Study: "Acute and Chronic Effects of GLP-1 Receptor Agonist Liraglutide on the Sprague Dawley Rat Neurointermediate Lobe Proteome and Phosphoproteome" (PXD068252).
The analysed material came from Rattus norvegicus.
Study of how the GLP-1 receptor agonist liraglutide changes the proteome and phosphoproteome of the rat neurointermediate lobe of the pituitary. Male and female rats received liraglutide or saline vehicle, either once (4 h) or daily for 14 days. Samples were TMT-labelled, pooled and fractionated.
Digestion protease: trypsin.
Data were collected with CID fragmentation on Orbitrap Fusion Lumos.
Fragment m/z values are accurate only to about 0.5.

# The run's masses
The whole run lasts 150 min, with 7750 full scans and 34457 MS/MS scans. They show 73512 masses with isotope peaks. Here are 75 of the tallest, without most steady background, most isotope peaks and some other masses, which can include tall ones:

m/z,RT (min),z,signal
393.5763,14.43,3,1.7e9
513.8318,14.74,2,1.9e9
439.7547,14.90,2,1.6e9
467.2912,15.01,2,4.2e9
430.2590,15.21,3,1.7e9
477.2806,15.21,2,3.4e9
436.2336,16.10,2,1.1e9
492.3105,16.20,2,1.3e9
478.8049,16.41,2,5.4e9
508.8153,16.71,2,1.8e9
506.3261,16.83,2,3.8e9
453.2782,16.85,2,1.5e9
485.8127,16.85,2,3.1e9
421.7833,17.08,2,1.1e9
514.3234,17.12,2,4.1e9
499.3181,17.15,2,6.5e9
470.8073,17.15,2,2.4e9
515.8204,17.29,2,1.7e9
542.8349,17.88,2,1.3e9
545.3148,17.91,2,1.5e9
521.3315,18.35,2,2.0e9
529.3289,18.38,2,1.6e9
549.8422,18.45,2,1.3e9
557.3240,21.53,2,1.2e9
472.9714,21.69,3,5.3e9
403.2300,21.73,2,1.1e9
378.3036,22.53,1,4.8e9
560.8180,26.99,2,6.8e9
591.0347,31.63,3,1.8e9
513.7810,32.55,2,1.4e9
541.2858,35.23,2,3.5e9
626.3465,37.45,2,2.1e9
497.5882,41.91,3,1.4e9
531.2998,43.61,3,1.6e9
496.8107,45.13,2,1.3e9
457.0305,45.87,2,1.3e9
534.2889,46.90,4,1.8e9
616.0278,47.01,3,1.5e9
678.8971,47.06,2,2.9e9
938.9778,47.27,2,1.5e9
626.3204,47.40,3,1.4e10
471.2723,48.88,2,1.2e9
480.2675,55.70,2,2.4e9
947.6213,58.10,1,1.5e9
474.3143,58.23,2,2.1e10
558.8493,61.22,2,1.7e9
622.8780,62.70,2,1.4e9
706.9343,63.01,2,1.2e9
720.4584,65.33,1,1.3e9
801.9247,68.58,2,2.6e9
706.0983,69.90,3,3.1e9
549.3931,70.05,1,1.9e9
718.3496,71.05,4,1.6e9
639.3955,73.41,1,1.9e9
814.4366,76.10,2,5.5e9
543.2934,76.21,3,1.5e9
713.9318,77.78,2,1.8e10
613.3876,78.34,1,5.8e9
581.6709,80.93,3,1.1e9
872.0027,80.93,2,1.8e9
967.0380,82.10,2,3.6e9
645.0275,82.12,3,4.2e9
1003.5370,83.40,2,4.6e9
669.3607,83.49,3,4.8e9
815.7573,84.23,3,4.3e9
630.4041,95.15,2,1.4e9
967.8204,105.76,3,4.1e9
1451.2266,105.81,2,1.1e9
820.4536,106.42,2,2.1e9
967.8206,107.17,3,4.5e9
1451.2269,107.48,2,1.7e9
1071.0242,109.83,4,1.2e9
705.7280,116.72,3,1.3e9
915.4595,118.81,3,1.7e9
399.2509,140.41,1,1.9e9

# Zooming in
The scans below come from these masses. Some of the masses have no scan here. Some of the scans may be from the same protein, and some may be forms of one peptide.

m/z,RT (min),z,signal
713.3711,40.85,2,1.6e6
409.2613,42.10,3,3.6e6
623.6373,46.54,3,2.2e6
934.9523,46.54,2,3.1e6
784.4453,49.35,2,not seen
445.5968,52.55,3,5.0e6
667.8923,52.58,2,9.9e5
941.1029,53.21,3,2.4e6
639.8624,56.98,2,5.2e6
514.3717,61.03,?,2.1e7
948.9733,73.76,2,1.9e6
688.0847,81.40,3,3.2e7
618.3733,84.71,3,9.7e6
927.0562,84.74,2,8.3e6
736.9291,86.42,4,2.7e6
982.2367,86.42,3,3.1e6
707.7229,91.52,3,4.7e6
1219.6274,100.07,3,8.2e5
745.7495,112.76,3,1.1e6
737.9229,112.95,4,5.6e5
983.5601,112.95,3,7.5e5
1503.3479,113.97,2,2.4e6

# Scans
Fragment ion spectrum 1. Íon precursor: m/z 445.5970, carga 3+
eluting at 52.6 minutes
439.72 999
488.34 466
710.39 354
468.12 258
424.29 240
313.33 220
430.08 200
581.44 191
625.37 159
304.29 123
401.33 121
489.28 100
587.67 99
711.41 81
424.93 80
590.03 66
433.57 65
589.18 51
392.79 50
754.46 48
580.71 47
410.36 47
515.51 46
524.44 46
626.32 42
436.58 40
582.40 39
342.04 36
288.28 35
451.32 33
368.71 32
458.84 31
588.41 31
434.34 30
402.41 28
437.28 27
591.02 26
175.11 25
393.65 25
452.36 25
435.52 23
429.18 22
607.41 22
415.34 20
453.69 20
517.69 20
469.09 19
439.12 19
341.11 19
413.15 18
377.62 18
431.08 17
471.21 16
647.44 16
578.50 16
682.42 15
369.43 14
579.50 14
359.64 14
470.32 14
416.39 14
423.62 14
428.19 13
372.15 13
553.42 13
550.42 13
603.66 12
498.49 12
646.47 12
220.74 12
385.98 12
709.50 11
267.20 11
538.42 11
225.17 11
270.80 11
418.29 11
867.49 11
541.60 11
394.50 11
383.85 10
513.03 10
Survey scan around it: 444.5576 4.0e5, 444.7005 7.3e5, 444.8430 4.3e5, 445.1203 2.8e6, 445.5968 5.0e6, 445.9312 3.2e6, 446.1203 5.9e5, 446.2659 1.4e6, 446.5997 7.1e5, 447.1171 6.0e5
Ion assignments: 175.11 [y(1)] | 288.28 [y(2)] | 304.29 [y(5)-H2O++] | 313.33 [y(5)++] | 401.33 [y(3)] | 402.41 [y(3) isotope] | 424.29 [b(4)++] | 439.72 [prec-H2O+++] | 468.12 [b(5)++] | 488.34 [y(4)] | 489.28 [y(4) isotope] | 524.44 [b(6)++] | 581.44 [b(2)] | 582.40 [b(2) isotope] | 607.41 [y(5)-H2O] | 625.37 [y(5)] | 626.32 [y(5) isotope] | 710.39 [b(3)] | 711.41 [b(3) isotope] | 754.46 [y(6)]
Possible identities: {"(tmtpro)-YIEHSILR": 0.99}

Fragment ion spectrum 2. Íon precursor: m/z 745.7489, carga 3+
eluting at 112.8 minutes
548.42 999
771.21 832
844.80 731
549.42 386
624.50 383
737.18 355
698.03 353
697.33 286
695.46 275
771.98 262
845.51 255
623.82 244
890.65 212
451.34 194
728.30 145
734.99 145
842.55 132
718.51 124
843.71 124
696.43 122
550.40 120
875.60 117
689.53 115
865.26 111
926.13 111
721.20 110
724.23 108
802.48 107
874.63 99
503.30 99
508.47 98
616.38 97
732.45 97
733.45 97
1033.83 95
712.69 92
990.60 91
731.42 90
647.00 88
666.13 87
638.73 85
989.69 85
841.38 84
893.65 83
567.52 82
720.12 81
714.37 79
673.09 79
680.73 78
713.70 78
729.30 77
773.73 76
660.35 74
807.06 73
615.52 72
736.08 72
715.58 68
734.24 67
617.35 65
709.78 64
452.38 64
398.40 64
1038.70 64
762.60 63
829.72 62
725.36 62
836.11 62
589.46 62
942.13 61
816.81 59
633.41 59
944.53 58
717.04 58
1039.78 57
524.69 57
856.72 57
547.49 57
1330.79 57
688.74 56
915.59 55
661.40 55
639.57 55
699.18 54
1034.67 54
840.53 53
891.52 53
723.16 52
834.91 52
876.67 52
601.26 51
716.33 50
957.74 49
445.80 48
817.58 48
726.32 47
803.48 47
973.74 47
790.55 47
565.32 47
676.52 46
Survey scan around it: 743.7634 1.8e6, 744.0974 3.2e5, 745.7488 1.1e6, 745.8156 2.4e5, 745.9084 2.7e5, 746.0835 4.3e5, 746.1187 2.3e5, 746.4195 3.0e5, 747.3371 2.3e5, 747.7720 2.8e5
Ion assignments: 451.34 [y(1)] | 452.38 [y(1) isotope] | 503.30 [b(7)++] | 547.49 [b(3)] | 548.42 [y(2)] | 549.42 [y(2) isotope] | 567.52 [b(8)++] | 623.82 [b(9)++] | 660.35 [b(4)] | 695.46 [y(3)] | 696.43 [y(3) isotope] | 697.33 [b(10)++] | 733.45 [a(5)] | 771.21 [b(11)++] | 842.55 [y(4)] | 844.80 [b(12)++ or y(11)++] | 890.65 [b(6)] | 891.52 [b(6) isotope] | 989.69 [y(5)]
Possible identities: {"(tmtpro)-GANLTEDQIFFFPK(tmtpro)": 0.99}

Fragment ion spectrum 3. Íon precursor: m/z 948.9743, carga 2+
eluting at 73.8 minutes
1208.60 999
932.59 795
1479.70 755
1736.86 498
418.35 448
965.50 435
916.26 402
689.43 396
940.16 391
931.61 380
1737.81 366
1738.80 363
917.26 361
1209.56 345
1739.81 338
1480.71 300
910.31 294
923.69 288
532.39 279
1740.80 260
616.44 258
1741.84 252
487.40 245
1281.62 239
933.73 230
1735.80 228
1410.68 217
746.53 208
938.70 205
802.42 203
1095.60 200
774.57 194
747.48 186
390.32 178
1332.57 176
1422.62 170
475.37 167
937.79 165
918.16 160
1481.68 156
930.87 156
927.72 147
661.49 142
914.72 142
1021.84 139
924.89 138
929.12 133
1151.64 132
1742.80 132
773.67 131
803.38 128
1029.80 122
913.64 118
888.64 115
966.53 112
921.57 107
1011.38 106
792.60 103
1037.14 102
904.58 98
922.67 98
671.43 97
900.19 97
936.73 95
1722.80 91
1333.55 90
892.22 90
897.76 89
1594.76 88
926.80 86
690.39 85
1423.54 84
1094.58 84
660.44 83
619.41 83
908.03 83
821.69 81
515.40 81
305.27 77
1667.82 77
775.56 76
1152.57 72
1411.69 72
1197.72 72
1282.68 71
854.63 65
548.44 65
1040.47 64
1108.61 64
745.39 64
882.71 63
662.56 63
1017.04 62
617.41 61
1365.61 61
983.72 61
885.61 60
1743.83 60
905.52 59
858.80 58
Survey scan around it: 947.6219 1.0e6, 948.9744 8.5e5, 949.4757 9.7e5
Ion assignments: no ion series assigned
Possible identities: not identified

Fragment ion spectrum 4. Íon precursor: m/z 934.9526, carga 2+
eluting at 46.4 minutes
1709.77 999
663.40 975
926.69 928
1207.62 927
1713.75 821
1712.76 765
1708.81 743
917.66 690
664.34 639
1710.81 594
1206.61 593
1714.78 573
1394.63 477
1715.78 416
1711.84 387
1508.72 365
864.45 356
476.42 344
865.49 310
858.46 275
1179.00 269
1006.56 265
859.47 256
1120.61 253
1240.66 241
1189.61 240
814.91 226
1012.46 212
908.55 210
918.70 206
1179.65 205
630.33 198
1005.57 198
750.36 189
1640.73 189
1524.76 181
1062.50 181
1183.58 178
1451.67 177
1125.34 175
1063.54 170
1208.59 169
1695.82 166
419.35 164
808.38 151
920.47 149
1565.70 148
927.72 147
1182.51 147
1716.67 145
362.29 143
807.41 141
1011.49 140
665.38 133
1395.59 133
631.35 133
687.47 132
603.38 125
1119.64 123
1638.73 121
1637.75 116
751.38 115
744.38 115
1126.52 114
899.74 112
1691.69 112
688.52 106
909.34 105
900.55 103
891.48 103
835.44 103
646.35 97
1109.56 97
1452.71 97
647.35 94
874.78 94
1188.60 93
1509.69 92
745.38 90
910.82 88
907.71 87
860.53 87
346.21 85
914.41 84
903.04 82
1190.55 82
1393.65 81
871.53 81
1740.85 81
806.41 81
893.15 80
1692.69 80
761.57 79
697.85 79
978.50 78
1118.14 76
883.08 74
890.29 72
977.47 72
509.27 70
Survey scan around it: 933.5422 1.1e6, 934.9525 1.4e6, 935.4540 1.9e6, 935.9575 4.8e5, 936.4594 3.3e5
Ion assignments: 346.21 [y(4)] | 362.29 [b(1)] | 419.35 [b(2)] | 476.42 [b(3)] | 509.27 [y(5)] | 630.33 [b(5)] | 646.35 [y(7)-NH3] | 663.40 [y(7)] | 687.47 [b(6)] | 744.38 [b(7)] | 750.36 [y(8)] | 751.38 [y(8) isotope] | 807.41 [y(9)] | 858.46 [b(8)] | 864.45 [y(10)] | 977.47 [a(9)] | 1005.57 [b(9)] | 1011.49 [y(11)] | 1062.50 [b(10)] | 1119.64 [b(11)] | 1182.51 [y(13)] | 1188.60 [b(12)-H2O] | 1189.61 [b(12)-NH3] | 1190.55 [b(12)-NH3 isotope] | 1206.61 [b(12)] | 1393.65 [y(16)] | 1637.75 [b(17)] | 1638.73 [b(17) isotope]
Possible identities: {"(tmtpro)-GGGPGGGNFGGSPGYGGGR": 0.99}

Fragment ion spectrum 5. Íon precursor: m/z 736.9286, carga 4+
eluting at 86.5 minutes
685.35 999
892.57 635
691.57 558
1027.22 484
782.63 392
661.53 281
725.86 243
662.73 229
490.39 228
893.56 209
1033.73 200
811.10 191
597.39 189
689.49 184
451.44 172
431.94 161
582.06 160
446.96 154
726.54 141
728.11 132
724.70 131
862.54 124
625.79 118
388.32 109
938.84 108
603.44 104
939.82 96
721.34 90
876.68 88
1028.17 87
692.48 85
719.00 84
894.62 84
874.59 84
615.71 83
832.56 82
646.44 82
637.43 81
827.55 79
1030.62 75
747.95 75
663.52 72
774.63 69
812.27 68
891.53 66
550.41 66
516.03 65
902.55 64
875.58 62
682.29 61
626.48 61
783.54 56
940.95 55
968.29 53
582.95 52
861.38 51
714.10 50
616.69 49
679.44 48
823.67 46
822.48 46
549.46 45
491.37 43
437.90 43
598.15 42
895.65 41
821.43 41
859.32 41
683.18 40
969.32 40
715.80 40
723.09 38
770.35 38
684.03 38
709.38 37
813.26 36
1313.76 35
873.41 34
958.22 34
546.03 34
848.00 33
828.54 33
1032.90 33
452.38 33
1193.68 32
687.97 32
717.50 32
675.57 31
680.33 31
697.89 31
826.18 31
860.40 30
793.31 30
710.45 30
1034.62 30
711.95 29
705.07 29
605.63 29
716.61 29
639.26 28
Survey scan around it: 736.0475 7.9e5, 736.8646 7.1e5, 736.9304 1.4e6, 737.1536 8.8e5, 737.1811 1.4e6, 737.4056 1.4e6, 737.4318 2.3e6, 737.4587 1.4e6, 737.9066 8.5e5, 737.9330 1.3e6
Ion assignments: 446.96 [y(6)++] | 451.44 [y(1)] | 452.38 [y(1) isotope] | 550.41 [y(2)] | 637.43 [y(3)] | 661.53 [b(3) or b(9)++] | 691.57 [y(8)++] | 724.70 [y(15)+++] | 725.86 [b(10)++] | 774.63 [b(4)] | 782.63 [b(11)++] | 811.10 [b(12)++] | 874.59 [y(6)-H2O or a(5)] | 876.68 [y(12)++] | 892.57 [y(6)] | 893.56 [y(6) isotope] | 902.55 [b(5)] | 958.22 [y(13)++] | 1027.22 [b(13)++] | 1030.62 [b(6)] | 1193.68 [b(7)]
Possible identities: {"(tmtpro)-EVQLQQYGAELGK(tmtpro)PGTSVK(tmtpro)": 0.99}

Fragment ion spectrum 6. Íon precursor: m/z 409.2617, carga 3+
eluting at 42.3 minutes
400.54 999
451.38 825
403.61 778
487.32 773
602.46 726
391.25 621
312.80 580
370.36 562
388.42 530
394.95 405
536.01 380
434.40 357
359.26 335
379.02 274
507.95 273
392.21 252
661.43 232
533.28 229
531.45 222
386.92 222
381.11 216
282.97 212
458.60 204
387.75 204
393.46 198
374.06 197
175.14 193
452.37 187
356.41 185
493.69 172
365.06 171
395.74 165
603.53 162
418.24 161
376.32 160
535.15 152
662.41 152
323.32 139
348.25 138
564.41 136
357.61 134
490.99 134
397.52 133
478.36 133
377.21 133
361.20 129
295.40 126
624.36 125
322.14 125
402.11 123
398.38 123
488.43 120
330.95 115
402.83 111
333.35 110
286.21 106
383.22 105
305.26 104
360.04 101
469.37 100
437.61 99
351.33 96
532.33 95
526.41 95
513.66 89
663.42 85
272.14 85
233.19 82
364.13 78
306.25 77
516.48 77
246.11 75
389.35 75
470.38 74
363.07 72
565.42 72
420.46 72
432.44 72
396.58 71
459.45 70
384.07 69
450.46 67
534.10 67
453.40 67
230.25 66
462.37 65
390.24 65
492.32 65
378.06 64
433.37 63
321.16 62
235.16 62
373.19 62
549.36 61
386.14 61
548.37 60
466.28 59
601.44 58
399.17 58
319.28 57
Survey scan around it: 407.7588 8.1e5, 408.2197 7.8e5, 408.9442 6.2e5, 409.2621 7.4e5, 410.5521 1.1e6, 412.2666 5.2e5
Ion assignments: 175.14 [y(1)] | 246.11 [y(2)] | 312.80 [y(5)++] | 348.25 [y(6)++] | 359.26 [y(3)] | 370.36 [b(4)++] | 403.61 [prec-H2O+++] | 418.24 [b(1)] | 434.40 [b(5)++] | 487.32 [y(4)] | 488.43 [y(4) isotope] | 490.99 [b(6)++] | 526.41 [b(7)++] | 531.45 [b(2)] | 532.33 [b(2) isotope] | 602.46 [b(3)] | 603.53 [b(3) isotope] | 624.36 [y(5)]
Possible identities: {"(tmtpro)-ILAHQLAR": 0.99}

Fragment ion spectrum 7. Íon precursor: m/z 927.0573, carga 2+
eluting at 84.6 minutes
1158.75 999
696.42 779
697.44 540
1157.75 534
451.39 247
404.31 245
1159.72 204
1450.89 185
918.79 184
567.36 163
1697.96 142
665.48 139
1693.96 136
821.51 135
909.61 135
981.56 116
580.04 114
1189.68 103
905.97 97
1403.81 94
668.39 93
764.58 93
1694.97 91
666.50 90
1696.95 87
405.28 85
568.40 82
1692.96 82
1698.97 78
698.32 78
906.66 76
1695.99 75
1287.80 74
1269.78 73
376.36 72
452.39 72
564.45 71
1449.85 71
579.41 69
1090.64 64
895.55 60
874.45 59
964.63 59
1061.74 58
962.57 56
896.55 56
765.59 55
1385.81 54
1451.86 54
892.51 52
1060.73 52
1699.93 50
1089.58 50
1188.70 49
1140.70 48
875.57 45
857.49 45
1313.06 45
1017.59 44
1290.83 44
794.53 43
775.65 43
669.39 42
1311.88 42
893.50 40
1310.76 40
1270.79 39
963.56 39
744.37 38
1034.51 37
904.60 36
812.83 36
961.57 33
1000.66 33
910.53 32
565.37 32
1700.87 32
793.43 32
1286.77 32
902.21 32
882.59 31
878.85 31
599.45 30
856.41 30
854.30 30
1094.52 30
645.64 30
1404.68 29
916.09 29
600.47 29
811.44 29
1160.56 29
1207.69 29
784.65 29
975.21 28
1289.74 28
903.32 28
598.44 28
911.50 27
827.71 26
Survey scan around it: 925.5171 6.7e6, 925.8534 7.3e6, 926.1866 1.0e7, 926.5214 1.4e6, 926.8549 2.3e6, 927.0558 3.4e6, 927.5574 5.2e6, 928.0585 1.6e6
Ion assignments: 376.36 [a(1)] | 404.31 [b(1)] | 405.28 [b(1) isotope] | 451.39 [y(1)] | 452.39 [y(1) isotope] | 564.45 [y(2)] | 565.37 [y(2) isotope] | 567.36 [b(2)] | 568.40 [b(2) isotope] | 579.41 [y(8)++] | 665.48 [y(3)] | 668.39 [a(3)] | 696.42 [b(3)] | 764.58 [y(4)] | 793.43 [b(4)] | 892.51 [y(5)] | 961.57 [b(6)] | 1060.73 [y(7)] | 1089.58 [b(7)] | 1140.70 [y(8)-NH3] | 1157.75 [y(8)] | 1188.70 [b(8)] | 1269.78 [y(9)-NH3] | 1270.79 [y(9)-NH3 isotope] | 1286.77 [y(9)] | 1289.74 [b(9)] | 1385.81 [b(10)-NH3] | 1449.85 [y(10)]
Possible identities: {"(tmtpro)-VYEPPAQVTLK(tmtpro)": 0.99}

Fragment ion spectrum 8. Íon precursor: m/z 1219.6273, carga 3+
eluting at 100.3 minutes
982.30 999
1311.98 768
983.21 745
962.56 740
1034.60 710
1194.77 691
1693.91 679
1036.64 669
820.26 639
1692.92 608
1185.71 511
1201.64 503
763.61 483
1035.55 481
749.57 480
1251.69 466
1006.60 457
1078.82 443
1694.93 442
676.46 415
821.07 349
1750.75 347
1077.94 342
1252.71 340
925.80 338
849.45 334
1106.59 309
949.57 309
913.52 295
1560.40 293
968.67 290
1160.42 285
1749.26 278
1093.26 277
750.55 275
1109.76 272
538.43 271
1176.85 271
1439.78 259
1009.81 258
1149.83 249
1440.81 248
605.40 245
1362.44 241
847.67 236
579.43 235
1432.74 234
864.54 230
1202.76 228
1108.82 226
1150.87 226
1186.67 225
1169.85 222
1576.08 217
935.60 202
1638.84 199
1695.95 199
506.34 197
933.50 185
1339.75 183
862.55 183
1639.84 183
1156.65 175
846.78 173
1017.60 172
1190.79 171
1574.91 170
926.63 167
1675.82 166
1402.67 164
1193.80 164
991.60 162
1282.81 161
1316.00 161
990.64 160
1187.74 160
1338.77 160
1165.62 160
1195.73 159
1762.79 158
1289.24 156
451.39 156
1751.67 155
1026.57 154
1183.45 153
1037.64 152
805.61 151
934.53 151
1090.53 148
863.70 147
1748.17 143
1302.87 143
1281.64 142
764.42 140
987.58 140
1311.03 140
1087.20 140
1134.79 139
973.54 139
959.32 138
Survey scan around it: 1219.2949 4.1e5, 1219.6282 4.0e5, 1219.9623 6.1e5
Ion assignments: 451.39 [y(1)] | 506.34 [b(2)] | 538.43 [y(2)] | 763.61 [b(11)++] | 805.61 [b(5)] | 820.26 [b(12)++] | 913.52 [y(5)] | 925.80 [b(14)++] | 933.50 [b(6)] | 982.30 [b(15)++] | 1017.60 [b(7)-NH3] | 1026.57 [y(6)] | 1034.60 [b(7)] | 1035.55 [b(7) isotope] | 1108.82 [b(18)++] | 1193.80 [b(20)-H2O++] | 1251.69 [y(9)] | 1252.71 [y(9) isotope] | 1338.77 [y(10)] | 1439.78 [y(11)] | 1440.81 [y(11) isotope] | 1638.84 [b(12)] | 1639.84 [b(12) isotope] | 1692.92 [y(14)] | 1693.91 [y(14) isotope]
Possible identities: {"(tmtpro)-NSPMAQTPPC(cam)HLPNIPGVTSPGALMEDSK(tmtpro) selected as M+2": 0.85, "(tmtpro)-NSPMAQTPPC(cam)HLPN(deam)IPGVTSPGALMEDSK(tmtpro) selected as M+1": 0.10}

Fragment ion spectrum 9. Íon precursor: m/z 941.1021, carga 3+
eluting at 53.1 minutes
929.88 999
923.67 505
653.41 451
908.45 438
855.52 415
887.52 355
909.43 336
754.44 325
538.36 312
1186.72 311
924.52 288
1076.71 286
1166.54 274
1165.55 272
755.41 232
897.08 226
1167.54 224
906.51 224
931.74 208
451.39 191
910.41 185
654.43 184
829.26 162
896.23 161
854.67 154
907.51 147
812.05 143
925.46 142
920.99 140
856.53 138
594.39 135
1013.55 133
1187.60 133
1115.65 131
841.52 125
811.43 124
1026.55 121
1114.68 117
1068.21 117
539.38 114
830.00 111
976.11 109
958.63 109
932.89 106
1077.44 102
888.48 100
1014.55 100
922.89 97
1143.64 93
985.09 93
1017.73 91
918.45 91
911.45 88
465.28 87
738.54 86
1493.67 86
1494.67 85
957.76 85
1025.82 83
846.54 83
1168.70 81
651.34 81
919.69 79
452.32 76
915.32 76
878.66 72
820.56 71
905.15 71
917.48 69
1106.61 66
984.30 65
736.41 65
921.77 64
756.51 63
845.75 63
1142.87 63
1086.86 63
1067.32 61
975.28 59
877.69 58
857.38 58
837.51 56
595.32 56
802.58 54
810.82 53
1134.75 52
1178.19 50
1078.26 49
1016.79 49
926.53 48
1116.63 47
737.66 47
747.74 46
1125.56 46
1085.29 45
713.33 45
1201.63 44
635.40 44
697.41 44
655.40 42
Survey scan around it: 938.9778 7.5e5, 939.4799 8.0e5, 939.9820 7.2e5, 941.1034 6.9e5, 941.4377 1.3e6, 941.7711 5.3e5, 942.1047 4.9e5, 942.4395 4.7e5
Ion assignments: 451.39 [y(1)] | 452.32 [y(1) isotope] | 465.28 [b(1)] | 538.36 [y(2)] | 539.38 [y(2) isotope] | 594.39 [b(2)] | 595.32 [b(2) isotope] | 635.40 [y(3)-H2O] | 651.34 [b(3)] | 653.41 [y(3)] | 654.43 [y(3) isotope] | 736.41 [y(4)-H2O] | 754.44 [y(4)] | 810.82 [b(11)++] | 829.26 [y(13)++] | 837.51 [y(5)-H2O] | 854.67 [b(12)++] | 855.52 [y(5)] | 856.53 [y(5) isotope] | 905.15 [b(13)++] | 908.45 [b(5)] | 957.76 [y(15)++] | 1013.55 [y(7)] | 1014.55 [y(7) isotope] | 1114.68 [y(8)] | 1165.55 [b(7)] | 1201.63 [y(9)]
Possible identities: {"(tmtpro)-C(cam)EGPC(cam)PC(cam)PTEQSTASTTDSK(tmtpro)": 0.99}

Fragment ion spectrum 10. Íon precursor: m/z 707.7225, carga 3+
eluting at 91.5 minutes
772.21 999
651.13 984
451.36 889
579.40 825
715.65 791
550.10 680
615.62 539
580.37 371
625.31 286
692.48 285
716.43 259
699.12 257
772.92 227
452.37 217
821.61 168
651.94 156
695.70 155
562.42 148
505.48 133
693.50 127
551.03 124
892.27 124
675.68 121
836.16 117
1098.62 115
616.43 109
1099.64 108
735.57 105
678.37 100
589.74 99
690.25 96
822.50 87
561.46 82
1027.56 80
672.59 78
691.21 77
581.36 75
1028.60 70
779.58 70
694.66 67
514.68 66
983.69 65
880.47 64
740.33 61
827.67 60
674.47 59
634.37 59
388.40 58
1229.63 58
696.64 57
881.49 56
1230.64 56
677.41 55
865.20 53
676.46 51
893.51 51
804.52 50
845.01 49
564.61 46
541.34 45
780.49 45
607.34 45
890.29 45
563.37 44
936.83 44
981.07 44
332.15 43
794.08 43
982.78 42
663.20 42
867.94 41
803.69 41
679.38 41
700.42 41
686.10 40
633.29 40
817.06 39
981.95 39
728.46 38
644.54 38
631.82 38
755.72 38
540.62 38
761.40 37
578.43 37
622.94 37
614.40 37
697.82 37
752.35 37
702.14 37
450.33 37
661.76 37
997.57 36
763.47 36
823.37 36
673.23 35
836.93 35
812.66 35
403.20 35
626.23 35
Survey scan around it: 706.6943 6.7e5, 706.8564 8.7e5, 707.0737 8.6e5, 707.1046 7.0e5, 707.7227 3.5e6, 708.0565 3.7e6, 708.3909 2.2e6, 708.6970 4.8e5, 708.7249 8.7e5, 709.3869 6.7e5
Ion assignments: 451.36 [y(1)] | 452.37 [y(1) isotope] | 505.48 [b(8)-H2O++] | 550.10 [b(9)++] | 561.46 [y(2)-H2O] | 562.42 [y(2)-NH3] | 563.37 [y(2)-NH3 isotope] | 579.40 [y(2)] | 580.37 [y(2) isotope] | 607.34 [b(4)] | 615.62 [b(10)++] | 651.13 [b(11)++] | 674.47 [y(3)-H2O] | 678.37 [b(5)] | 679.38 [b(5) isotope] | 692.48 [y(3)] | 693.50 [y(3) isotope] | 715.65 [b(12)++] | 761.40 [b(6)-H2O] | 772.21 [b(13)++] | 804.52 [y(4)-NH3] | 821.61 [y(4)] | 822.50 [y(4) isotope] | 836.16 [b(14)++] | 1027.56 [b(8)] | 1098.62 [b(9)] | 1229.63 [b(10)] | 1230.64 [b(10) isotope]
Possible identities: {"(tmtpro)-GGSTATTFAMAELQK(tmtpro)": 0.99}

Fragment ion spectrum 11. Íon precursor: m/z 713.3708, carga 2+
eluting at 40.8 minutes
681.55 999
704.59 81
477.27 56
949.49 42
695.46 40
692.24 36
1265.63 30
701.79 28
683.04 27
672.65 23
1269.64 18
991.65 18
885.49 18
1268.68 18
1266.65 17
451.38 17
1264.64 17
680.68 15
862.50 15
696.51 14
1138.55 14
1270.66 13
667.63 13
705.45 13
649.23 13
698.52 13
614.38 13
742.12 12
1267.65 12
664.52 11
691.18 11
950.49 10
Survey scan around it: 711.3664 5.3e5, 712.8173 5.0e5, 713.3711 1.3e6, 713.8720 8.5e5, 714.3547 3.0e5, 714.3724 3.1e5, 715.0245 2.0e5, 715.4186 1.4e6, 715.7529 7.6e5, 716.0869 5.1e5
Ion assignments: 704.59 [prec-H2O++]
Possible identities: {"(tmtpro)-NLSNEEM(ox)IR": 0.90}

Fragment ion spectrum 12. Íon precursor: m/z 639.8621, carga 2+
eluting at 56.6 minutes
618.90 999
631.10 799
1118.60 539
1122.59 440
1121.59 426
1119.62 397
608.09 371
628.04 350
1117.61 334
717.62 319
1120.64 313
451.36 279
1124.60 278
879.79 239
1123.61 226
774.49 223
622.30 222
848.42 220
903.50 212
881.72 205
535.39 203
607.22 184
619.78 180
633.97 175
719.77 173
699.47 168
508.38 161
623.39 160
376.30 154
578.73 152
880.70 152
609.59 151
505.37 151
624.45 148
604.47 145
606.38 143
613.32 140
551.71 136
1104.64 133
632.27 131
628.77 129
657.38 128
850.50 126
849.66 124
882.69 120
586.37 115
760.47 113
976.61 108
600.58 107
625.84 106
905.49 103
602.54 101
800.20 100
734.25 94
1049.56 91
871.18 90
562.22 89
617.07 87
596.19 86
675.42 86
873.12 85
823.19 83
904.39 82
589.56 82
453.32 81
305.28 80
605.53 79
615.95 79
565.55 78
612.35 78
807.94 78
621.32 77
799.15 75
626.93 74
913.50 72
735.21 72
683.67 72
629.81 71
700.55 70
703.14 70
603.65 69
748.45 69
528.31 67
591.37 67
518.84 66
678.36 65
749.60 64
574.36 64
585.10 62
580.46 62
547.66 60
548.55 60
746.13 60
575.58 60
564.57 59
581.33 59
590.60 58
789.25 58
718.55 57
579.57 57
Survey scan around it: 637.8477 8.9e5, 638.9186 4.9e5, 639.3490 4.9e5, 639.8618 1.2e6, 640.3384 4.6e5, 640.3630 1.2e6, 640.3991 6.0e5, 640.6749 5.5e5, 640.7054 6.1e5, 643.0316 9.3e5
Ion assignments: 376.30 [b(1)] | 505.37 [b(2)] | 562.22 [y(5)] | 586.37 [b(3)-H2O] | 604.47 [b(3)] | 631.10 [prec-H2O++] | 675.42 [y(6)] | 699.47 [b(4)-H2O] | 700.55 [b(4)-H2O isotope] | 717.62 [b(4)] | 718.55 [b(4) isotope] | 774.49 [y(7)] | 848.42 [b(5)] | 903.50 [y(8)] | 904.39 [y(8) isotope] | 905.49 [b(6)] | 976.61 [b(7)] | 1104.64 [b(8)]
Possible identities: {"(tmtpro)-AEVLMGAQR": 0.90}

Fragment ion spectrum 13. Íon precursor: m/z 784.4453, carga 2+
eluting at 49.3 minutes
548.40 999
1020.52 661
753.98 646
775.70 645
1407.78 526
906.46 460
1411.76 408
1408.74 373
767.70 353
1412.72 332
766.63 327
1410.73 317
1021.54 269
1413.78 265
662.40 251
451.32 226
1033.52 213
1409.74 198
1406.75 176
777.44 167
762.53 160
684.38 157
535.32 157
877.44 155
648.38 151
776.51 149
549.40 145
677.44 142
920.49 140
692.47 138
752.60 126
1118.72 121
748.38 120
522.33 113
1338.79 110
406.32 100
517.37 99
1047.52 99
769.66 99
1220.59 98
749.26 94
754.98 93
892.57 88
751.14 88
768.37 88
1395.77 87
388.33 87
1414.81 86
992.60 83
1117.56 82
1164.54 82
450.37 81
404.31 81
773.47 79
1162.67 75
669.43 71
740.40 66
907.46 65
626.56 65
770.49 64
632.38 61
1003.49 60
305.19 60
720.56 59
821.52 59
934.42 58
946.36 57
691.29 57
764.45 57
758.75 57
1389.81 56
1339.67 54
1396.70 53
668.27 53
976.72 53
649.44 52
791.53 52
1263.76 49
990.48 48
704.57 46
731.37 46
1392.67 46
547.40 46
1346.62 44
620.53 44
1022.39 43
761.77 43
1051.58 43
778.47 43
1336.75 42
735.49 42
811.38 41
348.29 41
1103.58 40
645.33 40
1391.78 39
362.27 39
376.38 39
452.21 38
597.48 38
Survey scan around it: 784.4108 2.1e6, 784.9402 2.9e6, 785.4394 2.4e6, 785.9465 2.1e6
Ion assignments: 406.32 [b(1)] | 451.32 [y(1)] | 452.21 [y(1) isotope] | 517.37 [b(2)-H2O or y(6)++] | 535.32 [b(2)] | 548.40 [y(2)] | 549.40 [y(2) isotope] | 620.53 [a(3)] | 645.33 [y(3)-NH3] | 648.38 [b(3)] | 649.44 [b(3) isotope] | 662.40 [y(3)] | 773.47 [y(4)-H2O] | 775.70 [prec-H2O++] | 777.44 [b(4)] | 778.47 [b(4) isotope] | 791.53 [y(4)] | 906.46 [b(5)] | 907.46 [b(5) isotope] | 920.49 [y(5)] | 1003.49 [b(6)-NH3] | 1020.52 [b(6)] | 1021.54 [b(6) isotope] | 1033.52 [y(6)] | 1117.56 [b(7)] | 1162.67 [y(7)]
Possible identities: {"(tmtpro)-TELEENPK(tmtpro)": 0.99}

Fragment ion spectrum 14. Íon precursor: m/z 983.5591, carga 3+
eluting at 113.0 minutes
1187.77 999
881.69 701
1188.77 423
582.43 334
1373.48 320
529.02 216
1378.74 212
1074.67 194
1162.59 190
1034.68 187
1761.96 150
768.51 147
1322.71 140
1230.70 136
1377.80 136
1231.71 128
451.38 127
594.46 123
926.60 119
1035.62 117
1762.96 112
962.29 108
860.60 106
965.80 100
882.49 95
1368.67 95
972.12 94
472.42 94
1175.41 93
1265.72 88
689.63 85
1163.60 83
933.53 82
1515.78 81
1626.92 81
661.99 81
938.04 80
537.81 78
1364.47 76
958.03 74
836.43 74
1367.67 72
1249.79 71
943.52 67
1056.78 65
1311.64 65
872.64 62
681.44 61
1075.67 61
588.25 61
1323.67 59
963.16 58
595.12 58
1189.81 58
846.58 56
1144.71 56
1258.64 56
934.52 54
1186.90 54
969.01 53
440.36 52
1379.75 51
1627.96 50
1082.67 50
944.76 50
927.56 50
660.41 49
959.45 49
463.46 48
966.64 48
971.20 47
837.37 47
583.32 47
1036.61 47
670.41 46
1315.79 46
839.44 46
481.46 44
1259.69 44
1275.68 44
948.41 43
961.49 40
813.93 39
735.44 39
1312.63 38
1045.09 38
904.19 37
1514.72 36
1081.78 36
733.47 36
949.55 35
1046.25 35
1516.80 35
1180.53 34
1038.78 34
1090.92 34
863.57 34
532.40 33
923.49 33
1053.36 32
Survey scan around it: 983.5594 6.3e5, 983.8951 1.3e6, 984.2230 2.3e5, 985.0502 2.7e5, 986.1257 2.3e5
Ion assignments: 451.38 [y(1)] | 532.40 [b(2)] | 582.43 [y(2)] | 583.32 [y(2) isotope] | 594.46 [b(8)++] | 660.41 [b(3)] | 661.99 [y(10)++] | 681.44 [y(3)] | 733.47 [a(4)] | 768.51 [y(4)] | 839.44 [y(5)] | 860.60 [b(5)] | 881.69 [y(15)++] | 926.60 [y(6)] | 927.56 [y(6) isotope] | 933.53 [a(6)] | 938.04 [y(16)++] | 1045.09 [y(18)++] | 1074.67 [b(7)] | 1075.67 [b(7) isotope] | 1175.41 [b(21)-H2O++] | 1187.77 [b(8)] | 1188.77 [b(8) isotope] | 1265.72 [y(9)] | 1322.71 [y(10)] | 1323.67 [y(10) isotope] | 1626.92 [b(13)] | 1627.96 [b(13) isotope] | 1761.96 [y(15)] | 1762.96 [y(15) isotope]
Possible identities: {"(tmtpro)-QVQTVTLIPGDGIGPEISASVMK(tmtpro)": 0.99}

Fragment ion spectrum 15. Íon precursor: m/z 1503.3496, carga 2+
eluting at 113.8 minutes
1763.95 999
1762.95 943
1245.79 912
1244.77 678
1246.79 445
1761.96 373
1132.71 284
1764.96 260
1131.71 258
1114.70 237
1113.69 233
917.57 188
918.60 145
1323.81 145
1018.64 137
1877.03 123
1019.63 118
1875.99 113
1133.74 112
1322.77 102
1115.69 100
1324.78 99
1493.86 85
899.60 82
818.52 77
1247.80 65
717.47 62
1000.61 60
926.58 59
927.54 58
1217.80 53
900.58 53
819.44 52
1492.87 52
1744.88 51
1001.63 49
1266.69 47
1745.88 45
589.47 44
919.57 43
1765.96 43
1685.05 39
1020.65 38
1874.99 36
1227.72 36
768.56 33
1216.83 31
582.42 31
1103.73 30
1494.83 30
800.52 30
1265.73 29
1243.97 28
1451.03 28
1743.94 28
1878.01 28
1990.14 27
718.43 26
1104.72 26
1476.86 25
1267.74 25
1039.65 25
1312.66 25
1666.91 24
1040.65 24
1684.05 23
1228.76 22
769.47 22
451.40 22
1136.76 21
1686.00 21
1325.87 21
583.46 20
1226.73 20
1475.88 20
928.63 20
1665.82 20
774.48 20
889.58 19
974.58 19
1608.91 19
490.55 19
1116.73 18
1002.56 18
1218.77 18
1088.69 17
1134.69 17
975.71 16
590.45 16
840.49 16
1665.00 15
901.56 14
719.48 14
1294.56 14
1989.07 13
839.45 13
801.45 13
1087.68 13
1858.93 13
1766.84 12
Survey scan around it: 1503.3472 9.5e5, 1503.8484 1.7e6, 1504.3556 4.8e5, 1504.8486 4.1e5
Ion assignments: 451.40 [y(1)] | 582.42 [y(2)] | 589.47 [b(4)] | 590.45 [b(4) isotope] | 717.47 [b(5)] | 718.43 [b(5) isotope] | 768.56 [y(4)] | 800.52 [b(6)-H2O] | 818.52 [b(6)] | 819.44 [b(6) isotope] | 899.60 [b(7)-H2O] | 917.57 [b(7)] | 926.58 [y(6)] | 1000.61 [b(8)-H2O] | 1018.64 [b(8)] | 1039.65 [y(7)] | 1103.73 [a(9)] | 1113.69 [b(9)-H2O] | 1114.70 [b(9)-NH3] | 1115.69 [b(9)-NH3 isotope] | 1131.71 [b(9)] | 1216.83 [a(10)] | 1226.73 [b(10)-H2O] | 1227.72 [b(10)-NH3] | 1228.76 [b(10)-NH3 isotope] | 1244.77 [b(10)] | 1265.73 [y(9)] | 1322.77 [y(10)] | 1323.81 [b(11)-H2O] | 1475.88 [y(12)-NH3] | 1492.87 [y(12)] | 1493.86 [prec-H2O++] | 1666.91 [b(15)-NH3] | 1684.05 [b(15)] | 1743.94 [y(15)-H2O] | 1744.88 [y(15)-NH3] | 1745.88 [y(15)-NH3 isotope] | 1761.96 [y(15)] | 1874.99 [y(16)]
Possible identities: {"(tmtpro)-AGGVQTVTLIPGDGIGPEISASVMK(tmtpro)": 0.99}

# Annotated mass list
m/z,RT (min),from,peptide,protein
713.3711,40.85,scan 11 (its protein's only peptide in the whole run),(tmtpro)-NLSNEEM(ox)IR,Tceal1 (rests on one peptide)
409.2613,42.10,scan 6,(tmtpro)-ILAHQLAR,Itpr1 (or a close relative)
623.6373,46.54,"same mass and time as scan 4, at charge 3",(tmtpro)-GGGPGGGNFGGSPGYGGGR,Hnrnpa2b1
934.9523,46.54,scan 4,(tmtpro)-GGGPGGGNFGGSPGYGGGR,Hnrnpa2b1
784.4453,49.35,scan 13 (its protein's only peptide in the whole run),(tmtpro)-TELEENPK(tmtpro),Pdcl3 (rests on one peptide)
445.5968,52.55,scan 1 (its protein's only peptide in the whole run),(tmtpro)-YIEHSILR,Samd9l (rests on one peptide)
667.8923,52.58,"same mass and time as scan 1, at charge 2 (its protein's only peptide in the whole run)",(tmtpro)-YIEHSILR,Samd9l (rests on one peptide)
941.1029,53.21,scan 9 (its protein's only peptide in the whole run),(tmtpro)-C(cam)EGPC(cam)PC(cam)PTEQSTASTTDSK(tmtpro),Spock2 (rests on one peptide)
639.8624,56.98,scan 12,(tmtpro)-AEVLMGAQR,Lamb2
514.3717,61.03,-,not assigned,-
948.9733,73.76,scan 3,not assigned,-
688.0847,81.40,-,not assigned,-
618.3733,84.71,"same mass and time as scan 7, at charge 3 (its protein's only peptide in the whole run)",(tmtpro)-VYEPPAQVTLK(tmtpro),Icam2 (rests on one peptide)
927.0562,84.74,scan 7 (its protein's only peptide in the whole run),(tmtpro)-VYEPPAQVTLK(tmtpro),Icam2 (rests on one peptide)
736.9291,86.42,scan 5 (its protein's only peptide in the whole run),(tmtpro)-EVQLQQYGAELGK(tmtpro)PGTSVK(tmtpro),RCG21088 (A6KDI4) (rests on one peptide)
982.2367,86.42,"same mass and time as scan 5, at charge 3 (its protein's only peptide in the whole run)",(tmtpro)-EVQLQQYGAELGK(tmtpro)PGTSVK(tmtpro),RCG21088 (A6KDI4) (rests on one peptide)
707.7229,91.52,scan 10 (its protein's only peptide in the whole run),(tmtpro)-GGSTATTFAMAELQK(tmtpro),Mmrn2 (rests on one peptide)
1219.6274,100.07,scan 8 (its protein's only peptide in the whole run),(tmtpro)-NSPMAQTPPC(cam)HLPNIPGVTSPGALMEDSK(tmtpro) selected as M+2,Eif4ebp2 (rests on one peptide)
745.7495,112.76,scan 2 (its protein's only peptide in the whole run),(tmtpro)-GANLTEDQIFFFPK(tmtpro),C8g (rests on one peptide)
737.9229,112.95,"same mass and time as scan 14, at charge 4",(tmtpro)-QVQTVTLIPGDGIGPEISASVMK(tmtpro),a variant or close relative of Idh3a
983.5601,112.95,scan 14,(tmtpro)-QVQTVTLIPGDGIGPEISASVMK(tmtpro),a variant or close relative of Idh3a
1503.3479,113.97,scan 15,(tmtpro)-AGGVQTVTLIPGDGIGPEISASVMK(tmtpro),Idh3a

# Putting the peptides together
- Scans 14 and 15: 2 peptides of Isocitrate dehydrogenase [NAD] subunit alpha, mitochondrial (Idh3a, Q99NA5) or of its close relatives.